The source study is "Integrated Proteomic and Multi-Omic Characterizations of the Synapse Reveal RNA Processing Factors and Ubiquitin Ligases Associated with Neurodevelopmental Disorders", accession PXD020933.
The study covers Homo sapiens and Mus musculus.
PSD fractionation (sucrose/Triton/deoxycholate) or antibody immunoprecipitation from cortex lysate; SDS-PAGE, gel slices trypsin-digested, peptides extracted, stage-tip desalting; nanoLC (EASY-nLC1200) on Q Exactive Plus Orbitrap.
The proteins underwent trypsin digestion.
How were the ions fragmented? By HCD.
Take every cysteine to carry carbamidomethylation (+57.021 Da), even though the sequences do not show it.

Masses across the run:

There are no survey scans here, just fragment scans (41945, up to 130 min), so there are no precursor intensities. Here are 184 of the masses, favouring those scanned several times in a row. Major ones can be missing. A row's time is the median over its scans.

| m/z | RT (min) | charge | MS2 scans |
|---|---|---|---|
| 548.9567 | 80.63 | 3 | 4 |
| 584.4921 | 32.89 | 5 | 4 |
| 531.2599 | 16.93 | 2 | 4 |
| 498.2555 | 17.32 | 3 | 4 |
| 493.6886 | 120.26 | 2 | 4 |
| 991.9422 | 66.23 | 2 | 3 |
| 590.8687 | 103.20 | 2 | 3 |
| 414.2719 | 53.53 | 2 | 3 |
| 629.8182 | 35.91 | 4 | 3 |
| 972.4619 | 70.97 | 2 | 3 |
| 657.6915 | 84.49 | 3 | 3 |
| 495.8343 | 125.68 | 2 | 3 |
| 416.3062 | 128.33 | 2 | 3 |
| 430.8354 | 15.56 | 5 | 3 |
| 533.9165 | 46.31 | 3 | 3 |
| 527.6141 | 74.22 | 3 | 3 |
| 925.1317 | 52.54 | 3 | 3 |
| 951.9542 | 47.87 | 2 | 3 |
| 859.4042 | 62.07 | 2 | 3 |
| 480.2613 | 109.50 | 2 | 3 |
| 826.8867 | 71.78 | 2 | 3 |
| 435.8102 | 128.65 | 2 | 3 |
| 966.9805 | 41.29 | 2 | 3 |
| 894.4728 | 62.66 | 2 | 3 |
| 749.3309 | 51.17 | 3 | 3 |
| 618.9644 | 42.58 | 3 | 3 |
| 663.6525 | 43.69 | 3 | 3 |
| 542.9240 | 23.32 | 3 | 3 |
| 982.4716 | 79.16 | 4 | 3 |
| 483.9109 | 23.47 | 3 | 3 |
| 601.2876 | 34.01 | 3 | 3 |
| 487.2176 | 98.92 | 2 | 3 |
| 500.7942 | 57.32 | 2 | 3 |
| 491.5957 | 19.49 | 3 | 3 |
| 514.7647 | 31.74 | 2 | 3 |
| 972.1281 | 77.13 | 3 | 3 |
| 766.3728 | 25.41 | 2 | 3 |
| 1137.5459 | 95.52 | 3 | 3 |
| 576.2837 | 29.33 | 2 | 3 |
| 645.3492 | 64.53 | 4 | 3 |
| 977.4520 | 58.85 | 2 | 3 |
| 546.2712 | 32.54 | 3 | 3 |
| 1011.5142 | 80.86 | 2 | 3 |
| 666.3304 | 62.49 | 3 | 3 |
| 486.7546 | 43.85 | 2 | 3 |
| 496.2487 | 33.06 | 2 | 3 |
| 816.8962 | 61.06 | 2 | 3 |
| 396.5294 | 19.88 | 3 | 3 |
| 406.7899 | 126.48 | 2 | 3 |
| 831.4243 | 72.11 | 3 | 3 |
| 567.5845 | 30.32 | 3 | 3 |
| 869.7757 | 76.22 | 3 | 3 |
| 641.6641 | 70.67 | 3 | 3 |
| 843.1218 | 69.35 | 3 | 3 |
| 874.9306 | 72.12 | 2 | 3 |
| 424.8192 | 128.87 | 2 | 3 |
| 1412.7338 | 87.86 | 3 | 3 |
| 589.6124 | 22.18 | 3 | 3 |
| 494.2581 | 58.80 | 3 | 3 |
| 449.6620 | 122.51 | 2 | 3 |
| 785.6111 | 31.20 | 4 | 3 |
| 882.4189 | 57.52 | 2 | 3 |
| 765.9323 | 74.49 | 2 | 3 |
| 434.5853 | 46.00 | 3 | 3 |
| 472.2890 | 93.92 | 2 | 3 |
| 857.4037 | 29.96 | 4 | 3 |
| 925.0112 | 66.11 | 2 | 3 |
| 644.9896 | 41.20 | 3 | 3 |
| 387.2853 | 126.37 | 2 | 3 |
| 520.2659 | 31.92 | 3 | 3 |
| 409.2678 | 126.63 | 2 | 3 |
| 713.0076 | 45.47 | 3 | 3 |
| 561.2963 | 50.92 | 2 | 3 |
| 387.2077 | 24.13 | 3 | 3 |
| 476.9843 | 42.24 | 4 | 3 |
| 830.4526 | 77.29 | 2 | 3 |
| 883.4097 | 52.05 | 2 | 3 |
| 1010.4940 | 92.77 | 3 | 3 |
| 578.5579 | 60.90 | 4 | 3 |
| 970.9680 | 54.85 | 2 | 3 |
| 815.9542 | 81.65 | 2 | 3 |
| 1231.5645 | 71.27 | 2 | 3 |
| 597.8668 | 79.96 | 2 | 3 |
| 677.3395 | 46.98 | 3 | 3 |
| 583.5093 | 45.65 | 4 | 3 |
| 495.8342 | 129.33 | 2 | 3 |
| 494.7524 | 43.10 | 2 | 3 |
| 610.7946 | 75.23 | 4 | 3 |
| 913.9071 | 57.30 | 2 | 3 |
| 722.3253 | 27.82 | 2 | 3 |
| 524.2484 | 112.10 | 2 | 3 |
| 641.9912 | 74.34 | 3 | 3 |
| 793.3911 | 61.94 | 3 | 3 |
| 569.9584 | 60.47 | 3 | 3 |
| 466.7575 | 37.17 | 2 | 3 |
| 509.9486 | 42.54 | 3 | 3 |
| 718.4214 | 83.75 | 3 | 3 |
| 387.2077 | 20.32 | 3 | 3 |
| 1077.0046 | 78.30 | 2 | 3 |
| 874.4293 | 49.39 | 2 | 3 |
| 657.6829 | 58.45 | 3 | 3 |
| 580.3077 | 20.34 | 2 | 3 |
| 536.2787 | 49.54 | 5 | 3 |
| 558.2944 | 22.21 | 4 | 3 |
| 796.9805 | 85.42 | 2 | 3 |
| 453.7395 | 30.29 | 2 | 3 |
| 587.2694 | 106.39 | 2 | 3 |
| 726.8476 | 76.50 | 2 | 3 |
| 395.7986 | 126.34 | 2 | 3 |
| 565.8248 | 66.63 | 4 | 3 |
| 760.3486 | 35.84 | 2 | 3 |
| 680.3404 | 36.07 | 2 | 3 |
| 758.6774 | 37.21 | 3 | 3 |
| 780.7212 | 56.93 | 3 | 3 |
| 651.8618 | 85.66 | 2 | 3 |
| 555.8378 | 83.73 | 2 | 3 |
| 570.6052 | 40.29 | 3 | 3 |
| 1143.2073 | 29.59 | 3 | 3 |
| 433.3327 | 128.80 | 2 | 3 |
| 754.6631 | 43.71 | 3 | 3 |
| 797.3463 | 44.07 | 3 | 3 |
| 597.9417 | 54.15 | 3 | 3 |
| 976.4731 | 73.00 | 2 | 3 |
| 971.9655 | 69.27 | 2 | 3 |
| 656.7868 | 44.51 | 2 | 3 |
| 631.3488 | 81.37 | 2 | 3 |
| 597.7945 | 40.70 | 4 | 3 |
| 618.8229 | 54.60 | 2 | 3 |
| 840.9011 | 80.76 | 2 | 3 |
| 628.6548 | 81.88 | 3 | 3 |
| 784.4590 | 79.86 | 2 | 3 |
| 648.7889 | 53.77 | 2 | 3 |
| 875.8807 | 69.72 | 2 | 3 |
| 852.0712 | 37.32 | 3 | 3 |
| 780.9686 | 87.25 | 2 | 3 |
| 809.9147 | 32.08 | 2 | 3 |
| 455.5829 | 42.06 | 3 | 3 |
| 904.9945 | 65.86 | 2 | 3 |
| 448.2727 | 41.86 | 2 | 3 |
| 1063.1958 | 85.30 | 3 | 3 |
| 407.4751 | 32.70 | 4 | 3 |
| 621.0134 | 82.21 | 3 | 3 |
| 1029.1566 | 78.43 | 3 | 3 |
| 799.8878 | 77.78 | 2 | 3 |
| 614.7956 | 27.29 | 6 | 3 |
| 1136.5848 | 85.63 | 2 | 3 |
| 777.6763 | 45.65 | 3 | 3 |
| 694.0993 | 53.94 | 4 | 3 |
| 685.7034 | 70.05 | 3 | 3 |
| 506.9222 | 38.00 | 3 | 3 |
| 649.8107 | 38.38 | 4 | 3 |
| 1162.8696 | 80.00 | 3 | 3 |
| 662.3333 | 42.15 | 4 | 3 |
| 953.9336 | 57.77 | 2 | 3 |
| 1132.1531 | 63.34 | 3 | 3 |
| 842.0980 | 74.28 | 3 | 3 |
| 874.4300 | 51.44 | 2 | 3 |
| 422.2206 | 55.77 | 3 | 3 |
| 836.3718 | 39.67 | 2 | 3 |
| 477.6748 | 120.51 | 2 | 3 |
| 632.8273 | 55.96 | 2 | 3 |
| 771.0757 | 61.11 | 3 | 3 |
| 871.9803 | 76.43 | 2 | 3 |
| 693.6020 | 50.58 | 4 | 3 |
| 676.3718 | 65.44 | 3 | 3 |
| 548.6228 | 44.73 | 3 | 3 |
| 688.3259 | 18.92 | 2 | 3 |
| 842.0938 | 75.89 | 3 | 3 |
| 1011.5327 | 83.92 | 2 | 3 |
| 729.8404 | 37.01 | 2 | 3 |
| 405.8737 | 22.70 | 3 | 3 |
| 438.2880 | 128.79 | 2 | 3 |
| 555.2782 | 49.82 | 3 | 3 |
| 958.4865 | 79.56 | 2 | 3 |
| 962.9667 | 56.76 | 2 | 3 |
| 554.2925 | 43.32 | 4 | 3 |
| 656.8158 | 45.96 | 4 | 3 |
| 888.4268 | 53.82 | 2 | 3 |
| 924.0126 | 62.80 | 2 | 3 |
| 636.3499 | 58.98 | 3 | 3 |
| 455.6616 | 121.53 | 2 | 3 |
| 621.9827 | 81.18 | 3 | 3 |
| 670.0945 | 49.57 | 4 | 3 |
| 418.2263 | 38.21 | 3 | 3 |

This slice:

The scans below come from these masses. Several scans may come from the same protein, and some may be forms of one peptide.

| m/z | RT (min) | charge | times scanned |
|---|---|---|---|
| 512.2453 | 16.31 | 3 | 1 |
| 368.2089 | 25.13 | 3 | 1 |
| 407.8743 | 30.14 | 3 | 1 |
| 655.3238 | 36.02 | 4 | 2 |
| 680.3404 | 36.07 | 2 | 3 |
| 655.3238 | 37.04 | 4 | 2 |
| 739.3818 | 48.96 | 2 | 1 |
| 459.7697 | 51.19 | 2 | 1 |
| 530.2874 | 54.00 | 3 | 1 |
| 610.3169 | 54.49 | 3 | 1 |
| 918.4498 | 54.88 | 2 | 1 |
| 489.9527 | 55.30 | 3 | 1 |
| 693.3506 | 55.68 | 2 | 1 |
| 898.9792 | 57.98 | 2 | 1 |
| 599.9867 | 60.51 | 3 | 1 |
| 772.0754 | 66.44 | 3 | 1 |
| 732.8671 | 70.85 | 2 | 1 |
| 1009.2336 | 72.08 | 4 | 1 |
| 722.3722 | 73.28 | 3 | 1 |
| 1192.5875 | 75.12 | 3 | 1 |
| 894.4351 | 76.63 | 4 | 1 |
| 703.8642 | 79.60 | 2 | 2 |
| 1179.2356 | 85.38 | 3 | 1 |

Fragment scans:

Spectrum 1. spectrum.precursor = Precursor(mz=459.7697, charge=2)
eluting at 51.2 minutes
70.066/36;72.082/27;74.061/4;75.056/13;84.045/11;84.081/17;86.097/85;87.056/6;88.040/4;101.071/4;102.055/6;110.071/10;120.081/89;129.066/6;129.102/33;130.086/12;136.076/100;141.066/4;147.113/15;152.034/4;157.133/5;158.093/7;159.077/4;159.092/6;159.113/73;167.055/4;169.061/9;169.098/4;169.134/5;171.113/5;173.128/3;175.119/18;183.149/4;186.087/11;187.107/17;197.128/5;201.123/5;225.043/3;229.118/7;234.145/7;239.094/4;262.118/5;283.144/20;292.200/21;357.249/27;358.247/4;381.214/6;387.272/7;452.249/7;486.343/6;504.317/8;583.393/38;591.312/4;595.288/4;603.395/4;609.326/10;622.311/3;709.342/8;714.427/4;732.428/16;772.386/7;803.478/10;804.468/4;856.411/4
Marked peaks: 147.113 y(1) +K | 357.249 y(3) +PL | 504.317 y(4) +F | 732.428 y(6) +EV | 187.107 b(2) +SV | 129.102 y(1)-H2O | 130.086 y(1)-NH3 | 169.098 b(2)-H2O | 159.113 a(2) | 201.123 int(VE-CO) | 229.118 int(VE) | 70.066 Imm-P | 72.082 Imm-V | 84.045 Imm-E-H2O | 84.081 Imm-K-NH3 | 86.097 Imm-L/I | 102.055 Imm-E | 120.081 Imm-F
What it could be:
1. SVEVFPLK (99%)
From: Protein FAM171A1 (FAM171A1, Q5VUB5)

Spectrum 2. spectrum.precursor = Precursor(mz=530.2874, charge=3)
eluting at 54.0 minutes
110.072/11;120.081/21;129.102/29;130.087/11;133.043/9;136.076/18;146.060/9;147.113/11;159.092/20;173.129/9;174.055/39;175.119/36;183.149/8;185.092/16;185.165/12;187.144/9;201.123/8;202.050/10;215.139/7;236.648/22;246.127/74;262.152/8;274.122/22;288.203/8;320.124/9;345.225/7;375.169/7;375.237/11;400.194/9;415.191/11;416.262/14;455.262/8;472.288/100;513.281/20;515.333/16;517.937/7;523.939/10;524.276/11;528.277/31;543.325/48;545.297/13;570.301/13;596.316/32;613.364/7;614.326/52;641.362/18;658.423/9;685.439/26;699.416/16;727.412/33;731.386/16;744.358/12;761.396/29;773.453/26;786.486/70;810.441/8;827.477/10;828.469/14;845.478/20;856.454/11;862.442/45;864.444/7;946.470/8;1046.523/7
Marked peaks: none
What it could be: unknown

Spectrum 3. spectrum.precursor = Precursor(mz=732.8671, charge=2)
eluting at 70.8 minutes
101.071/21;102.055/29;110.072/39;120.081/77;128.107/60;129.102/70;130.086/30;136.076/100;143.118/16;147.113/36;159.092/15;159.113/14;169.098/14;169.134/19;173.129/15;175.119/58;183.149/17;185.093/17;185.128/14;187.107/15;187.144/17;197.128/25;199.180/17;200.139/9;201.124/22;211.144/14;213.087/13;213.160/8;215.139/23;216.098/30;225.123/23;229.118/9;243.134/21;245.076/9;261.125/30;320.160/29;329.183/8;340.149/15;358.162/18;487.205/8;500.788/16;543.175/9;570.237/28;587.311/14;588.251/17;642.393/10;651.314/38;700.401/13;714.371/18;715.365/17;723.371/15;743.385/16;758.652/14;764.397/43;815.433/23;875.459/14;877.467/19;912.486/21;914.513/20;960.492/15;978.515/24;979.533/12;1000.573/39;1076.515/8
Marked peaks: 175.119 y(1) +R | 651.314 y(5) | 764.397 y(6) +I | 243.134 b(2) +[+42.0106]-LS | 358.162 b(3) +D | 487.205 b(4) +E | 588.251 b(5) +T | 587.311 y(5)-CH4SO | 700.401 y(6)-CH4SO | 225.123 b(2)-H2O | 340.149 b(3)-H2O | 570.237 b(5)-H2O | 128.107 a(1) | 215.139 a(2) | 102.055 Imm-E
What it could be:
1. [+42.0106]-LSDETLIDIM[+15.9949]TR (85%)
From: Hexokinase-1 (HK1, P19367)

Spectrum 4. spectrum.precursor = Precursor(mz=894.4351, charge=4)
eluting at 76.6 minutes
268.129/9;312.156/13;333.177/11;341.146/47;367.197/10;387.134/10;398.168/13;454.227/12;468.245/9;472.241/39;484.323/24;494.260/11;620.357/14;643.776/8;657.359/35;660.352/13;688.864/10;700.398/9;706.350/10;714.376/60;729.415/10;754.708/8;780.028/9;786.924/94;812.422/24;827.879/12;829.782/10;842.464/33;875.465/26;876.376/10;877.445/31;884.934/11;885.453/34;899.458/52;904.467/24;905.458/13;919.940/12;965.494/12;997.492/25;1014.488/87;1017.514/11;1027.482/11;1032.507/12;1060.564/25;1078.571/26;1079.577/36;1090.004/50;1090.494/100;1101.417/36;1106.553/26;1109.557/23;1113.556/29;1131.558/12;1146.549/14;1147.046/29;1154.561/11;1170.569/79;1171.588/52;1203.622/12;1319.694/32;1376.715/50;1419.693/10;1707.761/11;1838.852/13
Marked peaks: 333.177 y(3) +EGK | 657.359 y(6) +PNL | 714.376 y(7) +G | 899.458 y(9) +GQ | 1014.488 y(10) +N[+0.9840] | 1113.556 y(11) +V | 1170.569 y(12) +G | 472.241 b(4) | 965.494 b(9) | 1078.571 b(10) +I | 1319.694 b(13) +PSG | 660.352 b(13)^2+ | 1838.852 b(18) | 919.940 b(18)^2+ | 1090.004 b(22)^2+ | 1146.549 b(23)^2+ +I | 454.227 b(4)-H2O | 706.350 b(7)-NH3 | 1060.564 b(10)-H2O | 341.146 int(DAGP) | 494.260 int(PGPLE) | 1147.046 b(23)^2+ iso1
What it could be:
1. EDKVPGPLEIPSGM[+15.9949]EDAGPGADIIGVN[+0.9840]GQGPNLEGK (85%)
From: Nestin (NES, P48681)

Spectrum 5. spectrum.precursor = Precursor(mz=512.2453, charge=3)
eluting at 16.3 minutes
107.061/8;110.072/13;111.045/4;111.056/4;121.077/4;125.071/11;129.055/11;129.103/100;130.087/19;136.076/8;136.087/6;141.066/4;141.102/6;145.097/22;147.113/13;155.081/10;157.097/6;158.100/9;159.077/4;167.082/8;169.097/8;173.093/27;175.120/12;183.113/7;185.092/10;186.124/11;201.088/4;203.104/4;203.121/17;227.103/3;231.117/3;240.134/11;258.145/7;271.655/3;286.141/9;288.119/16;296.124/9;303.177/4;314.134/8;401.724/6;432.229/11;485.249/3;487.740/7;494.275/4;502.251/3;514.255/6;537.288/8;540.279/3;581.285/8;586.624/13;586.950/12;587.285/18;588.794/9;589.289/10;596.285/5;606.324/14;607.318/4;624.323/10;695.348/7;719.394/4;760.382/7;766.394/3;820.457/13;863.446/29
Marked peaks: 175.120 y(1) +R | 303.177 y(2) +Q | 537.288 y(4) +PH | 624.323 y(5) +S | 695.348 y(6) +A | 766.394 y(7) +A | 863.446 y(8) +P | 432.229 y(8)^2+ | 588.794 y(11)^2+ +PSE | 173.093 b(2) +TA | 288.119 b(3) +D | 487.740 y(9)-H2O^2+ | 155.081 b(2)-H2O | 145.097 a(2) | 240.134 int(PAA) | 296.124 int(PSE-H2O) | 314.134 int(PSE) | 110.072 Imm-H
What it could be:
1. TADAPSEPAASPHQR (99%)
From: Protein FAM171A1 (FAM171A1, Q5VUB5)

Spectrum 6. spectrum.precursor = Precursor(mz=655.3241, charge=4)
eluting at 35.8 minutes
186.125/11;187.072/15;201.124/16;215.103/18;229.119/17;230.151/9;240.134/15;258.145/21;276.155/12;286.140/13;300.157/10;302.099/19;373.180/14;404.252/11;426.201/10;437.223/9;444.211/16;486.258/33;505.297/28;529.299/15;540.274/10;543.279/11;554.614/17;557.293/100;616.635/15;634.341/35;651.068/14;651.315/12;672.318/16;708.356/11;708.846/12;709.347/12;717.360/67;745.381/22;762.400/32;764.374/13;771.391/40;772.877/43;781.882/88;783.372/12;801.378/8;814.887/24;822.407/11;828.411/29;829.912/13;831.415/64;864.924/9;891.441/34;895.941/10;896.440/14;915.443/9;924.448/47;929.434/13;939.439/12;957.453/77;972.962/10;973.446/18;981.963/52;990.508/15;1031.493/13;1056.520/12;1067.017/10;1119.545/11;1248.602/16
Marked peaks: none
What it could be: unidentified

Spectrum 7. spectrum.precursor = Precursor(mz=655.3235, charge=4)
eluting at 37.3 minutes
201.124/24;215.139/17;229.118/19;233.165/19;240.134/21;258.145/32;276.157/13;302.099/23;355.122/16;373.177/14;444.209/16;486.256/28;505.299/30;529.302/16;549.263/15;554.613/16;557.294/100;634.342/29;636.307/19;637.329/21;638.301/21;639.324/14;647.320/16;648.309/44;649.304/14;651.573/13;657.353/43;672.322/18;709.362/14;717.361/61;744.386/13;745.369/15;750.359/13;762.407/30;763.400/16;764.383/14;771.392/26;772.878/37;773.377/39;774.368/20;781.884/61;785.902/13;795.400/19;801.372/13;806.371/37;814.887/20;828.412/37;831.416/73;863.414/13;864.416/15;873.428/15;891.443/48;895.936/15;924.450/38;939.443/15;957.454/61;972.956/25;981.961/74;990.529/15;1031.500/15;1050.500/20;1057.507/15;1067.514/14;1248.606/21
Marked peaks: none
What it could be: no reliable match

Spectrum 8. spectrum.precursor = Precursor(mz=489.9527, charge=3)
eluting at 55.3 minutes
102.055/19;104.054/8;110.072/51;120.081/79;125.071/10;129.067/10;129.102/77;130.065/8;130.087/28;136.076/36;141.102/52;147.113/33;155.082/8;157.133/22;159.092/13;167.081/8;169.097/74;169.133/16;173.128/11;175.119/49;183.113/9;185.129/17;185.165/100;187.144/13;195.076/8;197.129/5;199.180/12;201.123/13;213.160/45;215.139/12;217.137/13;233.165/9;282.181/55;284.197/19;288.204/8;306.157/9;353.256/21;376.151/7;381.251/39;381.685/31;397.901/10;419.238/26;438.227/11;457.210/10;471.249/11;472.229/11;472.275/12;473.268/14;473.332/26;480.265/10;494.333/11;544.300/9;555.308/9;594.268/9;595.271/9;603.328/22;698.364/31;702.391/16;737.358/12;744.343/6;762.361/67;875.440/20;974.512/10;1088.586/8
Marked peaks: 147.113 y(1) +K | 457.210 y(3) +YM[+15.9949] | 594.268 y(4) +H | 762.361 y(6) +PA | 381.685 y(6)^2+ | 875.440 y(7) +I | 438.227 y(7)^2+ | 974.512 y(8) +V | 544.300 y(9)^2+ +L | 213.160 b(2) +VL | 381.251 b(4) +PA | 494.333 b(5) +L | 129.102 y(1)-H2O | 130.087 y(1)-NH3 | 698.364 y(6)-CH4SO | 185.165 a(2) | 353.256 a(4) | 282.181 int(LPA) | 284.197 int(ALV) | 306.157 int(PAH) | 419.238 int(IPAH) | 104.054 Imm-M | 110.072 Imm-H | 136.076 Imm-Y
What it could be:
1. VLPALVIPAHYM[+15.9949]K (99%)
From: Protein FAM171A1 (FAM171A1, Q5VUB5)

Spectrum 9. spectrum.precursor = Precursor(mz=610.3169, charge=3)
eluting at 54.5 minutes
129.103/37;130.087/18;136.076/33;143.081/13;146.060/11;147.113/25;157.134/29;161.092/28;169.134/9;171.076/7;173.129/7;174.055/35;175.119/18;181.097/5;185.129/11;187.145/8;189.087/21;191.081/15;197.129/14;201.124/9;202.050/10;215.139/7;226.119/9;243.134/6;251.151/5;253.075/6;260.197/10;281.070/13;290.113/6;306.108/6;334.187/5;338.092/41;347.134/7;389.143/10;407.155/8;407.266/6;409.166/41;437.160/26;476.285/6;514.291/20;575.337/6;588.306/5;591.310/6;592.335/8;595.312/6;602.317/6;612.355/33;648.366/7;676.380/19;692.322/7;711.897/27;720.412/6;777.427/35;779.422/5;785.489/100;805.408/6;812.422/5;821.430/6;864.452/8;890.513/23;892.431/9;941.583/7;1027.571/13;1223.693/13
Marked peaks: 147.113 y(1) +K | 260.197 y(2) +L | 407.266 y(3) +F | 720.412 y(6) +QGQ | 777.427 y(7) +G | 890.513 y(8) +L | 1027.571 y(9) +H | 514.291 y(9)^2+ | 1223.693 y(11) +PV | 612.355 y(11)^2+ | 676.380 y(13)^2+ +GA | 711.897 y(14)^2+ +A | 864.452 y(16)^2+ +SW[+31.9898] | 189.087 b(2) +TS | 407.155 b(3) +W[+31.9898] | 129.103 y(1)-H2O | 130.087 y(1)-NH3 | 812.422 y(15)-NH3^2+ | 171.076 b(2)-H2O | 389.143 b(3)-H2O | 161.092 a(2) | 226.119 int(GAP) | 334.187 int(PVH) | 347.134 int(W[+31.9898]AG)
What it could be:
1. TSW[+31.9898]AGAPVHLGQGQFLK (90%)
From: Nestin (NES, P48681)

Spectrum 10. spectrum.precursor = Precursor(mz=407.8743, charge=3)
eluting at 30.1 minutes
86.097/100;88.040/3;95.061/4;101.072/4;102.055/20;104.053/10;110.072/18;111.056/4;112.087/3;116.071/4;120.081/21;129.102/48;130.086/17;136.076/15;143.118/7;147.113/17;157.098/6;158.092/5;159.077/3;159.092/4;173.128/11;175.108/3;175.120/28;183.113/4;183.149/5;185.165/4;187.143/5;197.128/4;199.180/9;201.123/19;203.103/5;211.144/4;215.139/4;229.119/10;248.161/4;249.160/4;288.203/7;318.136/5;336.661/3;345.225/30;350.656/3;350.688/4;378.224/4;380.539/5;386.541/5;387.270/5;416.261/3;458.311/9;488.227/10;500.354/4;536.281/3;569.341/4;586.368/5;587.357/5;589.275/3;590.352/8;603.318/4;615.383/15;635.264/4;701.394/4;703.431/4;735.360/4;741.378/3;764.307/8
Marked peaks: 175.120 y(1) +R | 288.203 y(2) +L | 345.225 y(3) +G | 458.311 y(4) +L | 587.357 y(5) +E | 488.227 b(4) | 635.264 b(5) +M[+15.9949] | 318.136 b(5)^2+ | 764.307 b(6) +E | 158.092 y(1)-NH3 | 569.341 y(5)-H2O | 386.541 parent-CH4SO^3+ | 86.097 Imm-L/I | 102.055 Imm-E | 104.053 Imm-M | 112.087 Imm-R-NH3
What it could be:
1. MRAEM[+15.9949]ELGLR (95%)
From: Hexokinase-1 (HK1, P19367)

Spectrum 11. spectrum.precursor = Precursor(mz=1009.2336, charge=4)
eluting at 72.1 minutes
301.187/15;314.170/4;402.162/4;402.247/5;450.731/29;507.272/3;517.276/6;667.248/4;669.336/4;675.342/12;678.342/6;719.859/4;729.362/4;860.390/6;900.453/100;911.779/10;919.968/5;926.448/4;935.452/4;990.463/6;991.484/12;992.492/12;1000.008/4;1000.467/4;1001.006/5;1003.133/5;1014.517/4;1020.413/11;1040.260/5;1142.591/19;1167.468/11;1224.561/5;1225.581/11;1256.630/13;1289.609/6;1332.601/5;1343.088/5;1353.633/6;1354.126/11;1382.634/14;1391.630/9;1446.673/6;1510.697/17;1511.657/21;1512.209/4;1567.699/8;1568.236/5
Marked peaks: 402.247 y(3) +VQR | 517.276 y(4) +D | 675.342 y(6) +SA | 900.453 y(8) +PQ | 450.731 y(8)^2+ | 507.272 y(9)^2+ +L | 1142.591 y(10) +E | 1224.561 b(21)^2+ | 1353.633 b(23)^2+ +EE | 1510.697 b(26)^2+ +GQE | 719.859 y(13)-H2O^2+ | 402.162 int(QSAD) | 1354.126 b(23)^2+ iso1
What it could be:
1. NLEEEENLGKGEYQESLRSLEEEGQELPQSADVQR selected as M+1 (45%)
2. N[+0.9840]LEEEENLGKGEYQESLRSLEEEGQELPQSADVQR (5%)
3. NLEEEEN[+0.9840]LGKGEYQESLRSLEEEGQELPQSADVQR (5%)
The extra dalton could be deamidation or an isotope peak.
From: Nestin (NES, P48681), if the peptide is right

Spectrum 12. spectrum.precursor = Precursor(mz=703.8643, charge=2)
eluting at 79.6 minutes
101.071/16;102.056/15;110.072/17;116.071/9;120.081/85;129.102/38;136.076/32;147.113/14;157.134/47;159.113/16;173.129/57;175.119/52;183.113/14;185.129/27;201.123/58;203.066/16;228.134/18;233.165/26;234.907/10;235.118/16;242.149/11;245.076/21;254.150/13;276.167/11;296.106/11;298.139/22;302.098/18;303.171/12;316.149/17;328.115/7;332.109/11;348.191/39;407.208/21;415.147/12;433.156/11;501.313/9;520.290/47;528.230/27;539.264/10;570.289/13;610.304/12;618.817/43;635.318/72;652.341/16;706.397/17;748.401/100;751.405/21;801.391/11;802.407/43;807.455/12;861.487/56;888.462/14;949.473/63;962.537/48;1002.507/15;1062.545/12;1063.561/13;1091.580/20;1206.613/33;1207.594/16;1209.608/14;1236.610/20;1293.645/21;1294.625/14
Marked peaks: 175.119 y(1) +R | 276.167 y(2) +T | 407.208 y(3) +M | 520.290 y(4) +I | 635.318 y(5) +D | 748.401 y(6) +I | 861.487 y(7) +L | 962.537 y(8) +T | 1091.580 y(9) +E | 1206.613 y(10) +D | 1293.645 y(11) +S | 201.123 b(2) +LS | 316.149 b(3) +D | 183.113 b(2)-H2O | 298.139 b(3)-H2O | 528.230 b(5)-H2O | 173.129 a(2) | 203.066 int(SD) | 245.076 int(DE) | 332.109 int(SDE) | 433.156 int(SDET) | 102.056 Imm-E
What it could be:
1. LSDETLIDIMTR (99%)
From: Hexokinase-1 (HK1, P19367)

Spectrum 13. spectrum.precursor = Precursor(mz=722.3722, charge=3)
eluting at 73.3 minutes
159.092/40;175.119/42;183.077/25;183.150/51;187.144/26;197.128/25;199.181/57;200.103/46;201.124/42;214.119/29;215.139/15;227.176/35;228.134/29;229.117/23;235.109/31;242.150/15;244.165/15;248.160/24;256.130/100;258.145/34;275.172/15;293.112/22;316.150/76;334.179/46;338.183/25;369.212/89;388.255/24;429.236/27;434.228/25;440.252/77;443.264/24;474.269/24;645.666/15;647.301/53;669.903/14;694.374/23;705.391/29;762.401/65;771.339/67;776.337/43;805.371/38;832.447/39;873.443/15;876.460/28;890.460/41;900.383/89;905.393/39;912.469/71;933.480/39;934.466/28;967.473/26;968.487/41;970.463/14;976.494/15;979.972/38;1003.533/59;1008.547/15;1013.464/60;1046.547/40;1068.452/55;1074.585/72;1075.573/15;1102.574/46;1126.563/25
Marked peaks: 474.269 y(4) | 805.371 y(7) +ESD | 1046.547 y(9) +IK | 694.374 y(12)^2+ +DLI | 832.447 y(14)^2+ +YI | 912.469 y(15)^2+ +C | 976.494 y(16)^2+ +Q | 214.119 b(3) +AAA
What it could be:
1. AAAQCYIDLIIKESDNNVK (90%)
From: Coatomer subunit beta (COPB1, P53618)

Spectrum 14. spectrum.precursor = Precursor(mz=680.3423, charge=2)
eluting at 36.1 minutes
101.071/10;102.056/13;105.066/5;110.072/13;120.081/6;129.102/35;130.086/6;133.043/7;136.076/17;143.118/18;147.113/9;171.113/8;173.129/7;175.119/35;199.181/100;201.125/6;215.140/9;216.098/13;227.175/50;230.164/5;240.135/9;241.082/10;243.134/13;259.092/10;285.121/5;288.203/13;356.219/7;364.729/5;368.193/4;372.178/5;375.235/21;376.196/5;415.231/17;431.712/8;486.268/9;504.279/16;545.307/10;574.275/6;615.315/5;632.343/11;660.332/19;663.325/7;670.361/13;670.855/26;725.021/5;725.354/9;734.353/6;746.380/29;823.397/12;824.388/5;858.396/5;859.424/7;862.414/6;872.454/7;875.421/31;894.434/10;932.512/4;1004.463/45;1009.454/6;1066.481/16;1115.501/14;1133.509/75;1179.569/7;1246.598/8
Marked peaks: 175.119 y(1) +R | 288.203 y(2) +L | 375.235 y(3) +S | 504.279 y(4) +E | 632.343 y(5) +Q | 746.380 y(6) +N | 875.421 y(7) +E | 1004.463 y(8) +E | 1133.509 y(9) +E | 1246.598 y(10) +L | 227.175 b(2) +LL | 356.219 b(3) +E | 486.268 y(4)-H2O | 615.315 y(5)-NH3 | 858.396 y(7)-NH3 | 1115.501 y(9)-H2O | 199.181 a(2) | 173.129 int(SL-CO) | 201.125 int(SL) | 215.140 int(LE-CO) | 241.082 int(EE-H2O) | 243.134 int(LE) | 259.092 int(EE) | 372.178 int(LEE) | 101.071 Imm-Q | 102.056 Imm-E
What it could be:
1. LLEEENQESLR (99%)
From: Nestin (NES, P48681)

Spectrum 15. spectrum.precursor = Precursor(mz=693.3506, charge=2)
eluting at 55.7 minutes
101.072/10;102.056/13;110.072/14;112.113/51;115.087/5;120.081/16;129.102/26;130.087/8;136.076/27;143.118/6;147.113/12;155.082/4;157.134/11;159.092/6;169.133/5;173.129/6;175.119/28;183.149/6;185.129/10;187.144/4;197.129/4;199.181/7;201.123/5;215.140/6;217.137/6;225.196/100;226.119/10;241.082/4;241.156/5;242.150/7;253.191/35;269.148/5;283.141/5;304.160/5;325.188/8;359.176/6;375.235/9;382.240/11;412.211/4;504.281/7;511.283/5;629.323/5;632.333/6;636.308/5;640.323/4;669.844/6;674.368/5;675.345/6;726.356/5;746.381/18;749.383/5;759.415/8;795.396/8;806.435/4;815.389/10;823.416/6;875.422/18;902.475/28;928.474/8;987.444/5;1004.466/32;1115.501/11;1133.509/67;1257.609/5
Relative to scan 14, the neutral mass is about 26.02 Da heavier. Recurring here: that scan's y(1), y(3), y(4), y(5), y(6), y(7), y(8) and y(9). Shifted by that mass: that scan's b(2) to 253.191, b(3) to 382.240.
Marked peaks: 175.119 y(1) +R | 375.235 y(3) +SL | 504.281 y(4) +E | 632.333 y(5) +Q | 746.381 y(6) +N | 875.422 y(7) +E | 1004.466 y(8) +E | 1133.509 y(9) +E | 253.191 b(2) +[+26.0157]-LL | 382.240 b(3) +E | 511.283 b(4) +E | 640.323 b(5) +E | 987.444 y(8)-NH3 | 1115.501 y(9)-H2O | 112.113 a(1) | 225.196 a(2) | 173.129 int(SL-CO) | 201.123 int(SL) | 101.072 Imm-Q | 102.056 Imm-E
What it could be:
1. [+26.0157]-LLEEENQESLR (70%)
From: Nestin (NES, P48681), if the peptide is right

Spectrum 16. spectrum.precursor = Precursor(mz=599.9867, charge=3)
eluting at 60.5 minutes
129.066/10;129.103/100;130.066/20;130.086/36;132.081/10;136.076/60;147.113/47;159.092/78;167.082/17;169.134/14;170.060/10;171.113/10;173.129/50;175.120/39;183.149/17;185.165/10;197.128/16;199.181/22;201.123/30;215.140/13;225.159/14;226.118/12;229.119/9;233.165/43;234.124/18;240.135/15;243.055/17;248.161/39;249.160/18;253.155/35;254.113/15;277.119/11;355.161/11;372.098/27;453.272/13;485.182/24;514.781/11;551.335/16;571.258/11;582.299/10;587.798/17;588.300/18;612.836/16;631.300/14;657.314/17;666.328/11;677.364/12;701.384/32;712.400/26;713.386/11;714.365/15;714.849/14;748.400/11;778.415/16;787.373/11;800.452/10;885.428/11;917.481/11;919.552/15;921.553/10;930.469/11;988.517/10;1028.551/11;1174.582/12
Marked peaks: 147.113 y(1) +K | 778.415 y(7) | 1028.551 y(9) +HL | 514.781 y(9)^2+ | 612.836 y(11)^2+ +PV | 712.400 y(14)^2+ +AGA | 129.103 y(1)-H2O | 130.086 y(1)-NH3 | 159.092 Imm-W
What it could be:
1. TSWAGAPVHLGQ[+0.9840]GQFLK (25%)
2. WKPVGMADLVTPEQVK (20%)
3. TSWAGAPVHLGQGQ[+0.9840]FLK (15%)
From: Nestin (NES, P48681), if the peptide is right

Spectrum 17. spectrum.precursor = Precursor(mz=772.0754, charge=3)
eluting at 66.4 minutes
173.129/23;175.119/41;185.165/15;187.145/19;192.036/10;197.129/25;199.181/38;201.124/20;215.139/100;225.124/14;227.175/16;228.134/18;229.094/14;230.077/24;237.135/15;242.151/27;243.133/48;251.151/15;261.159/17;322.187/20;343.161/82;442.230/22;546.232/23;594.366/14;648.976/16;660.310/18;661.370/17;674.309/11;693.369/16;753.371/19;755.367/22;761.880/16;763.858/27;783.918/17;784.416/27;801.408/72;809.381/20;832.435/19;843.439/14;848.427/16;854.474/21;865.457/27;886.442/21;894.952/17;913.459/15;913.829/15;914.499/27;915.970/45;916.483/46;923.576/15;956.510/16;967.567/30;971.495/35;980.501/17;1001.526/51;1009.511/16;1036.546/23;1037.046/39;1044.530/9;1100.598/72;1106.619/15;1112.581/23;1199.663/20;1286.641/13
Marked peaks: 854.474 y(7) | 967.567 y(8) +L | 783.918 y(13)^2+ | 865.457 y(14)^2+ +Y | 915.970 y(15)^2+ +T | 1036.546 y(17)^2+ +LQ | 243.133 b(2) +EI | 971.495 y(16)-NH3^2+ | 225.124 b(2)-H2O | 215.139 a(2) | 784.416 y(13)^2+ iso1 | 1037.046 y(17)^2+ iso1
What it could be:
1. EILQTYGYEHILTLHNLEK (90%)
From: Vacuolar protein sorting-associated protein 33A (VPS33A, Q96AX1)

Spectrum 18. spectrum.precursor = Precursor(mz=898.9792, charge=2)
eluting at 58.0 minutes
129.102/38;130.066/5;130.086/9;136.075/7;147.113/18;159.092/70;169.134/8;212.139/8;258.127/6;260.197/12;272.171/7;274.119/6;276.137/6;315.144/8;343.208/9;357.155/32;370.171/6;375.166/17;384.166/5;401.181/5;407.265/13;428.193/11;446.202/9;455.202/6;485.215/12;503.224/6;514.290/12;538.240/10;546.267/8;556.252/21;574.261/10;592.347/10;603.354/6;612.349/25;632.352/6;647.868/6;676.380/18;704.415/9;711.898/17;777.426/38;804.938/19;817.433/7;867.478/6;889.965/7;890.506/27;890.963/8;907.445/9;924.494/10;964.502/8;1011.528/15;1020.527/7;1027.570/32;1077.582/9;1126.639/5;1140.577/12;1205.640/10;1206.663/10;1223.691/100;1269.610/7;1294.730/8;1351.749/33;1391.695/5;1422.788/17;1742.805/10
Compared with scan 9, the neutral mass is about 31.99 Da lighter. Shared peaks include that scan's y(7), y(8), y(9), y(9)^2+, y(11), y(11)^2+, y(13)^2+ and y(14)^2+. Moved by the same mass: scan 9's b(3) to 375.166.
Marked peaks: 147.113 y(1) +K | 260.197 y(2) +L | 407.265 y(3) +F | 592.347 y(5) +GQ | 777.426 y(7) +GQ | 890.506 y(8) +L | 1027.570 y(9) +H | 514.290 y(9)^2+ | 1126.639 y(10) +V | 1223.691 y(11) +P | 612.349 y(11)^2+ | 1294.730 y(12) +A | 647.868 y(12)^2+ | 1351.749 y(13) +G | 676.380 y(13)^2+ | 1422.788 y(14) +A | 711.898 y(14)^2+ | 804.938 y(15)^2+ +W | 375.166 b(3) +TSW | 446.202 b(4) +A | 503.224 b(5) +G | 574.261 b(6) +A | 907.445 b(9) +PVH | 1020.527 b(10) +L | 129.102 y(1)-H2O | 130.086 y(1)-NH3 | 1206.663 y(11)-NH3 | 357.155 b(3)-H2O | 428.193 b(4)-H2O | 485.215 b(5)-H2O | 556.252 b(6)-H2O | 546.267 a(6) | 889.965 parent-H2O^2+ | 274.119 int(SW) | 276.137 int(QF) | 315.144 int(WAG) | 632.352 int(PVHLGQ) | 159.092 Imm-W
What it could be:
1. TSWAGAPVHLGQGQFLK (99%)
From: Nestin (NES, P48681)

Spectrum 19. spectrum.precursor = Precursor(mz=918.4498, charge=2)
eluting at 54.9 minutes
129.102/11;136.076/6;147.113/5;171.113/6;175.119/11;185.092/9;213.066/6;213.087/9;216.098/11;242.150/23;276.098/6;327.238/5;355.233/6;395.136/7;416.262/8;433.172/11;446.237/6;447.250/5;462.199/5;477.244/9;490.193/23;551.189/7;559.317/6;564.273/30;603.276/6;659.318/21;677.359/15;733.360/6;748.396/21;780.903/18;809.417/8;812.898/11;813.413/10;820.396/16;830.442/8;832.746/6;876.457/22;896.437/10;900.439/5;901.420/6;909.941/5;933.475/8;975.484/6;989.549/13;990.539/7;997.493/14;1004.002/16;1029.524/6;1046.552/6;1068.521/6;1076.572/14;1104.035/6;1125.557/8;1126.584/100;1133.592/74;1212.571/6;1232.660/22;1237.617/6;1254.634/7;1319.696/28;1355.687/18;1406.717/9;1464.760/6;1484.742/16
Marked peaks: 175.119 y(1) +R | 477.244 y(4) +SSQ | 564.273 y(5) +S | 677.359 y(6) +L | 748.396 y(7) +A | 876.457 y(8) +Q | 989.549 y(9) +L | 1076.572 y(10) +S | 1133.592 y(11) +G | 1232.660 y(12) +V | 1319.696 y(13) +S | 1406.717 y(14) +S | 780.903 y(16)^2+ +PG | 809.417 y(17)^2+ +G | 276.098 b(2) +W[+31.9898]G | 909.941 parent-NH3^2+
What it could be:
1. W[+31.9898]GPGSSVGSLQALSSSQR (90%)
From: Nestin (NES, P48681)

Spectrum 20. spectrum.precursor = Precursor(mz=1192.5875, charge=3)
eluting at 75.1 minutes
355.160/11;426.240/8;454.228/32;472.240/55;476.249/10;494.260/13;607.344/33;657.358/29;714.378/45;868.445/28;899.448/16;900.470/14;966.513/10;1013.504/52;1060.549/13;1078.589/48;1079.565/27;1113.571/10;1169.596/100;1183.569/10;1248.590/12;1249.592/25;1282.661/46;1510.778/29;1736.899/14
Marked peaks: 657.358 y(6) | 714.378 y(7) +G | 899.448 y(9) +GQ | 1013.504 y(10) +N | 1169.596 y(12) +GV | 1282.661 y(13) +I | 1510.778 y(15) +DI | 868.445 y(18)^2+ +PGA | 1248.590 y(26)^2+ | 472.240 b(4) | 1078.589 b(10) | 355.160 b(3)-H2O | 454.228 b(4)-H2O | 1060.549 b(10)-H2O | 494.260 int(PGPLE) | 607.344 int(PGPLEI)
What it could be:
1. EDKVPGPLEIPSGM[+15.9949]EDAGPGADIIGVNGQGPNLEGK selected as M+2 (90%)
From: Nestin (NES, P48681)

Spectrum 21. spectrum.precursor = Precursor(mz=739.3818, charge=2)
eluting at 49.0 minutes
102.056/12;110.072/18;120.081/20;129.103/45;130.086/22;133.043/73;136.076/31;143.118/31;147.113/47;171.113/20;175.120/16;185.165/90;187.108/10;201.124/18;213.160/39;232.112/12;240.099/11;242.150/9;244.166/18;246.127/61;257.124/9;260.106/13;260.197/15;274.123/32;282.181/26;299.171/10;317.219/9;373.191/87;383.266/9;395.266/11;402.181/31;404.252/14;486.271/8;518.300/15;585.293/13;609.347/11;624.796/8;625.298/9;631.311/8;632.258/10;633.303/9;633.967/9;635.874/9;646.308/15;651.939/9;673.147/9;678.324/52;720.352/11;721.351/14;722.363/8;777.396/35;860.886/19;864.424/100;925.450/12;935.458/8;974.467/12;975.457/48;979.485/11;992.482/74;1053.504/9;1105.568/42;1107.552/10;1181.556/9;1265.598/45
Marked peaks: 147.113 y(1) +K | 260.197 y(2) +L | 317.219 y(3) +G | 404.252 y(4) +S | 678.324 y(6) +CN | 777.396 y(7) +V | 864.424 y(8) +S | 992.482 y(9) +Q | 1105.568 y(10) +L | 1265.598 y(11) +C | 633.303 y(11)^2+ | 213.160 b(2) +LV | 373.191 b(3) +C | 486.271 b(4) +L | 129.103 y(1)-H2O | 130.086 y(1)-NH3 | 974.467 y(9)-H2O | 975.457 y(9)-NH3 | 624.796 y(11)-NH3^2+ | 185.165 a(2) | 143.118 int(GL-CO) | 171.113 int(GL) | 187.108 int(SV) | 232.112 int(VC-CO) | 242.150 int(LQ) | 246.127 int(CL-CO) | 260.106 int(VC) | 274.123 int(CL) | 402.181 int(CLQ) | 133.043 Imm-C(cam) | 625.298 y(11)-NH3^2+ iso1
What it could be:
1. LVCLQSVCNSGLK (99%)
From: Vacuolar protein sorting-associated protein 33A (VPS33A, Q96AX1)

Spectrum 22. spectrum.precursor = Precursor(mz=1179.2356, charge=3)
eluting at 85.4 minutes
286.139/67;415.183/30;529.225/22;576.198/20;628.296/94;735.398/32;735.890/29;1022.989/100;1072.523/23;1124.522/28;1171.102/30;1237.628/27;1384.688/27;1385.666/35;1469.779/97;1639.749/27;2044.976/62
Marked peaks: 1469.779 y(13) | 735.398 y(13)^2+ | 2044.976 y(18) | 1022.989 y(18)^2+ | 1072.523 y(19)^2+ +V | 286.139 b(3) +[+42.0106]-TAA | 415.183 b(4) +E | 529.225 b(5) +N | 628.296 b(6) +V | 576.198 int(PM[+15.9949]DSE)
What it could be:
1. [+42.0106]-TAAENVCYTLINVPM[+15.9949]DSEPPSEISLKNDLEK (60%)
From: Coatomer subunit beta (COPB1, P53618), if the peptide is right

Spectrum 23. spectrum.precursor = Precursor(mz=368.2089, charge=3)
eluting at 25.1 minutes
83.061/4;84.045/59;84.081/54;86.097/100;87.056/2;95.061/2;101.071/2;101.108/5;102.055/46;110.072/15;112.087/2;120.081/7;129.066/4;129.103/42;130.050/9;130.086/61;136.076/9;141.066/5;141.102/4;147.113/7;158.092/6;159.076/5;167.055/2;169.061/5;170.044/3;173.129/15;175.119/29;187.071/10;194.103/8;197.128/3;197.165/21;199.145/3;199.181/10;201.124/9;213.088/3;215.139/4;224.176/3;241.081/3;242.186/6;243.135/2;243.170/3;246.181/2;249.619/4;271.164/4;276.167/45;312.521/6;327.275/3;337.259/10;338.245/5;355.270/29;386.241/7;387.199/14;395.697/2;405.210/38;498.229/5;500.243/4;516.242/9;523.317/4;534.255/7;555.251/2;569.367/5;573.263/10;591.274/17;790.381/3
Marked peaks: 175.119 y(1) +R | 276.167 y(2) +T | 405.210 y(3) +E | 534.255 y(4) +E | 569.367 b(5) | 158.092 y(1)-NH3 | 387.199 y(3)-H2O | 194.103 y(3)-H2O^2+ | 516.242 y(4)-H2O | 101.108 a(1) | 84.045 Imm-E-H2O | 84.081 Imm-K-NH3 | 86.097 Imm-L/I | 102.055 Imm-E | 112.087 Imm-R-NH3
What it could be:
1. KVELVEETR (98%)
From: Regulator of G-protein signaling 22 (RGS22, Q8NE09)

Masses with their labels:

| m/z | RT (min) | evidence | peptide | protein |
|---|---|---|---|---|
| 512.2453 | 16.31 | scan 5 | TADAPSEPAASPHQR | FAM171A1 |
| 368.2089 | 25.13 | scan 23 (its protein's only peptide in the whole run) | KVELVEETR | RGS22 (rests on one peptide) |
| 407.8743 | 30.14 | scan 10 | MRAEM[+15.9949]ELGLR | HK1 |
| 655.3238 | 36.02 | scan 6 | unlabelled | - |
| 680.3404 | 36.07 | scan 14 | LLEEENQESLR | NES |
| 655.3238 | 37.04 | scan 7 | unlabelled | - |
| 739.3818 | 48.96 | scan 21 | LVCLQSVCNSGLK | VPS33A |
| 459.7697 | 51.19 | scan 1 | SVEVFPLK | FAM171A1 |
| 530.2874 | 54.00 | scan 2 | unlabelled | - |
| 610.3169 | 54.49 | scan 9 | TSW[+31.9898]AGAPVHLGQGQFLK | NES |
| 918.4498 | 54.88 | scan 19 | W[+31.9898]GPGSSVGSLQALSSSQR | NES |
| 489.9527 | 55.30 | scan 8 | VLPALVIPAHYM[+15.9949]K | FAM171A1 |
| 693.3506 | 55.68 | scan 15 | [+26.0157]-LLEEENQESLR (uncertain) | NES, if the peptide is right |
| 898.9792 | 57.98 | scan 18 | TSWAGAPVHLGQGQFLK | NES |
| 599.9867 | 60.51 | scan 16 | TSWAGAPVHLGQ[+0.9840]GQFLK (only a guess) | NES, if the peptide is right |
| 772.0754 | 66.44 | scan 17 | EILQTYGYEHILTLHNLEK | VPS33A |
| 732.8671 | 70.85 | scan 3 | [+42.0106]-LSDETLIDIM[+15.9949]TR | HK1 |
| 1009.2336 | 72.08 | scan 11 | NLEEEENLGKGEYQESLRSLEEEGQELPQSADVQR selected as M+1 (only a guess) | NES, if the peptide is right |
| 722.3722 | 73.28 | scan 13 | AAAQCYIDLIIKESDNNVK | COPB1 |
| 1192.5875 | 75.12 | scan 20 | EDKVPGPLEIPSGM[+15.9949]EDAGPGADIIGVNGQGPNLEGK selected as M+2 | NES |
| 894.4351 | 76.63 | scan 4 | EDKVPGPLEIPSGM[+15.9949]EDAGPGADIIGVN[+0.9840]GQGPNLEGK | NES |
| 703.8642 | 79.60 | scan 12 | LSDETLIDIMTR | HK1 |
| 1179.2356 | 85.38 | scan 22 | [+42.0106]-TAAENVCYTLINVPM[+15.9949]DSEPPSEISLKNDLEK (uncertain) | COPB1, if the peptide is right |

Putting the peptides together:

- Scans 1, 5 and 8: 3 peptides of Protein FAM171A1 (FAM171A1, Q5VUB5). These scans cover residues 460-467, 577-589 and 839-853 of its 890 residues.
- Scans 3, 10 and 12: 2 peptides of Hexokinase-1 (HK1, P19367). These scans cover residues 31-42 and 491-500 of its 917 residues.
- Scans 4, 9, 14, 18, 19 and 20: 4 peptides of Nestin (NES, P48681). These scans cover residues 883-893, 1437-1454, 1510-1545 and 1589-1605 of its 1621 residues. Scans 11, 15 and 16 may belong here too.
- Scans 17 and 21: 2 peptides of Vacuolar protein sorting-associated protein 33A (VPS33A, Q96AX1). These scans cover residues 409-421 and 431-449 of its 596 residues.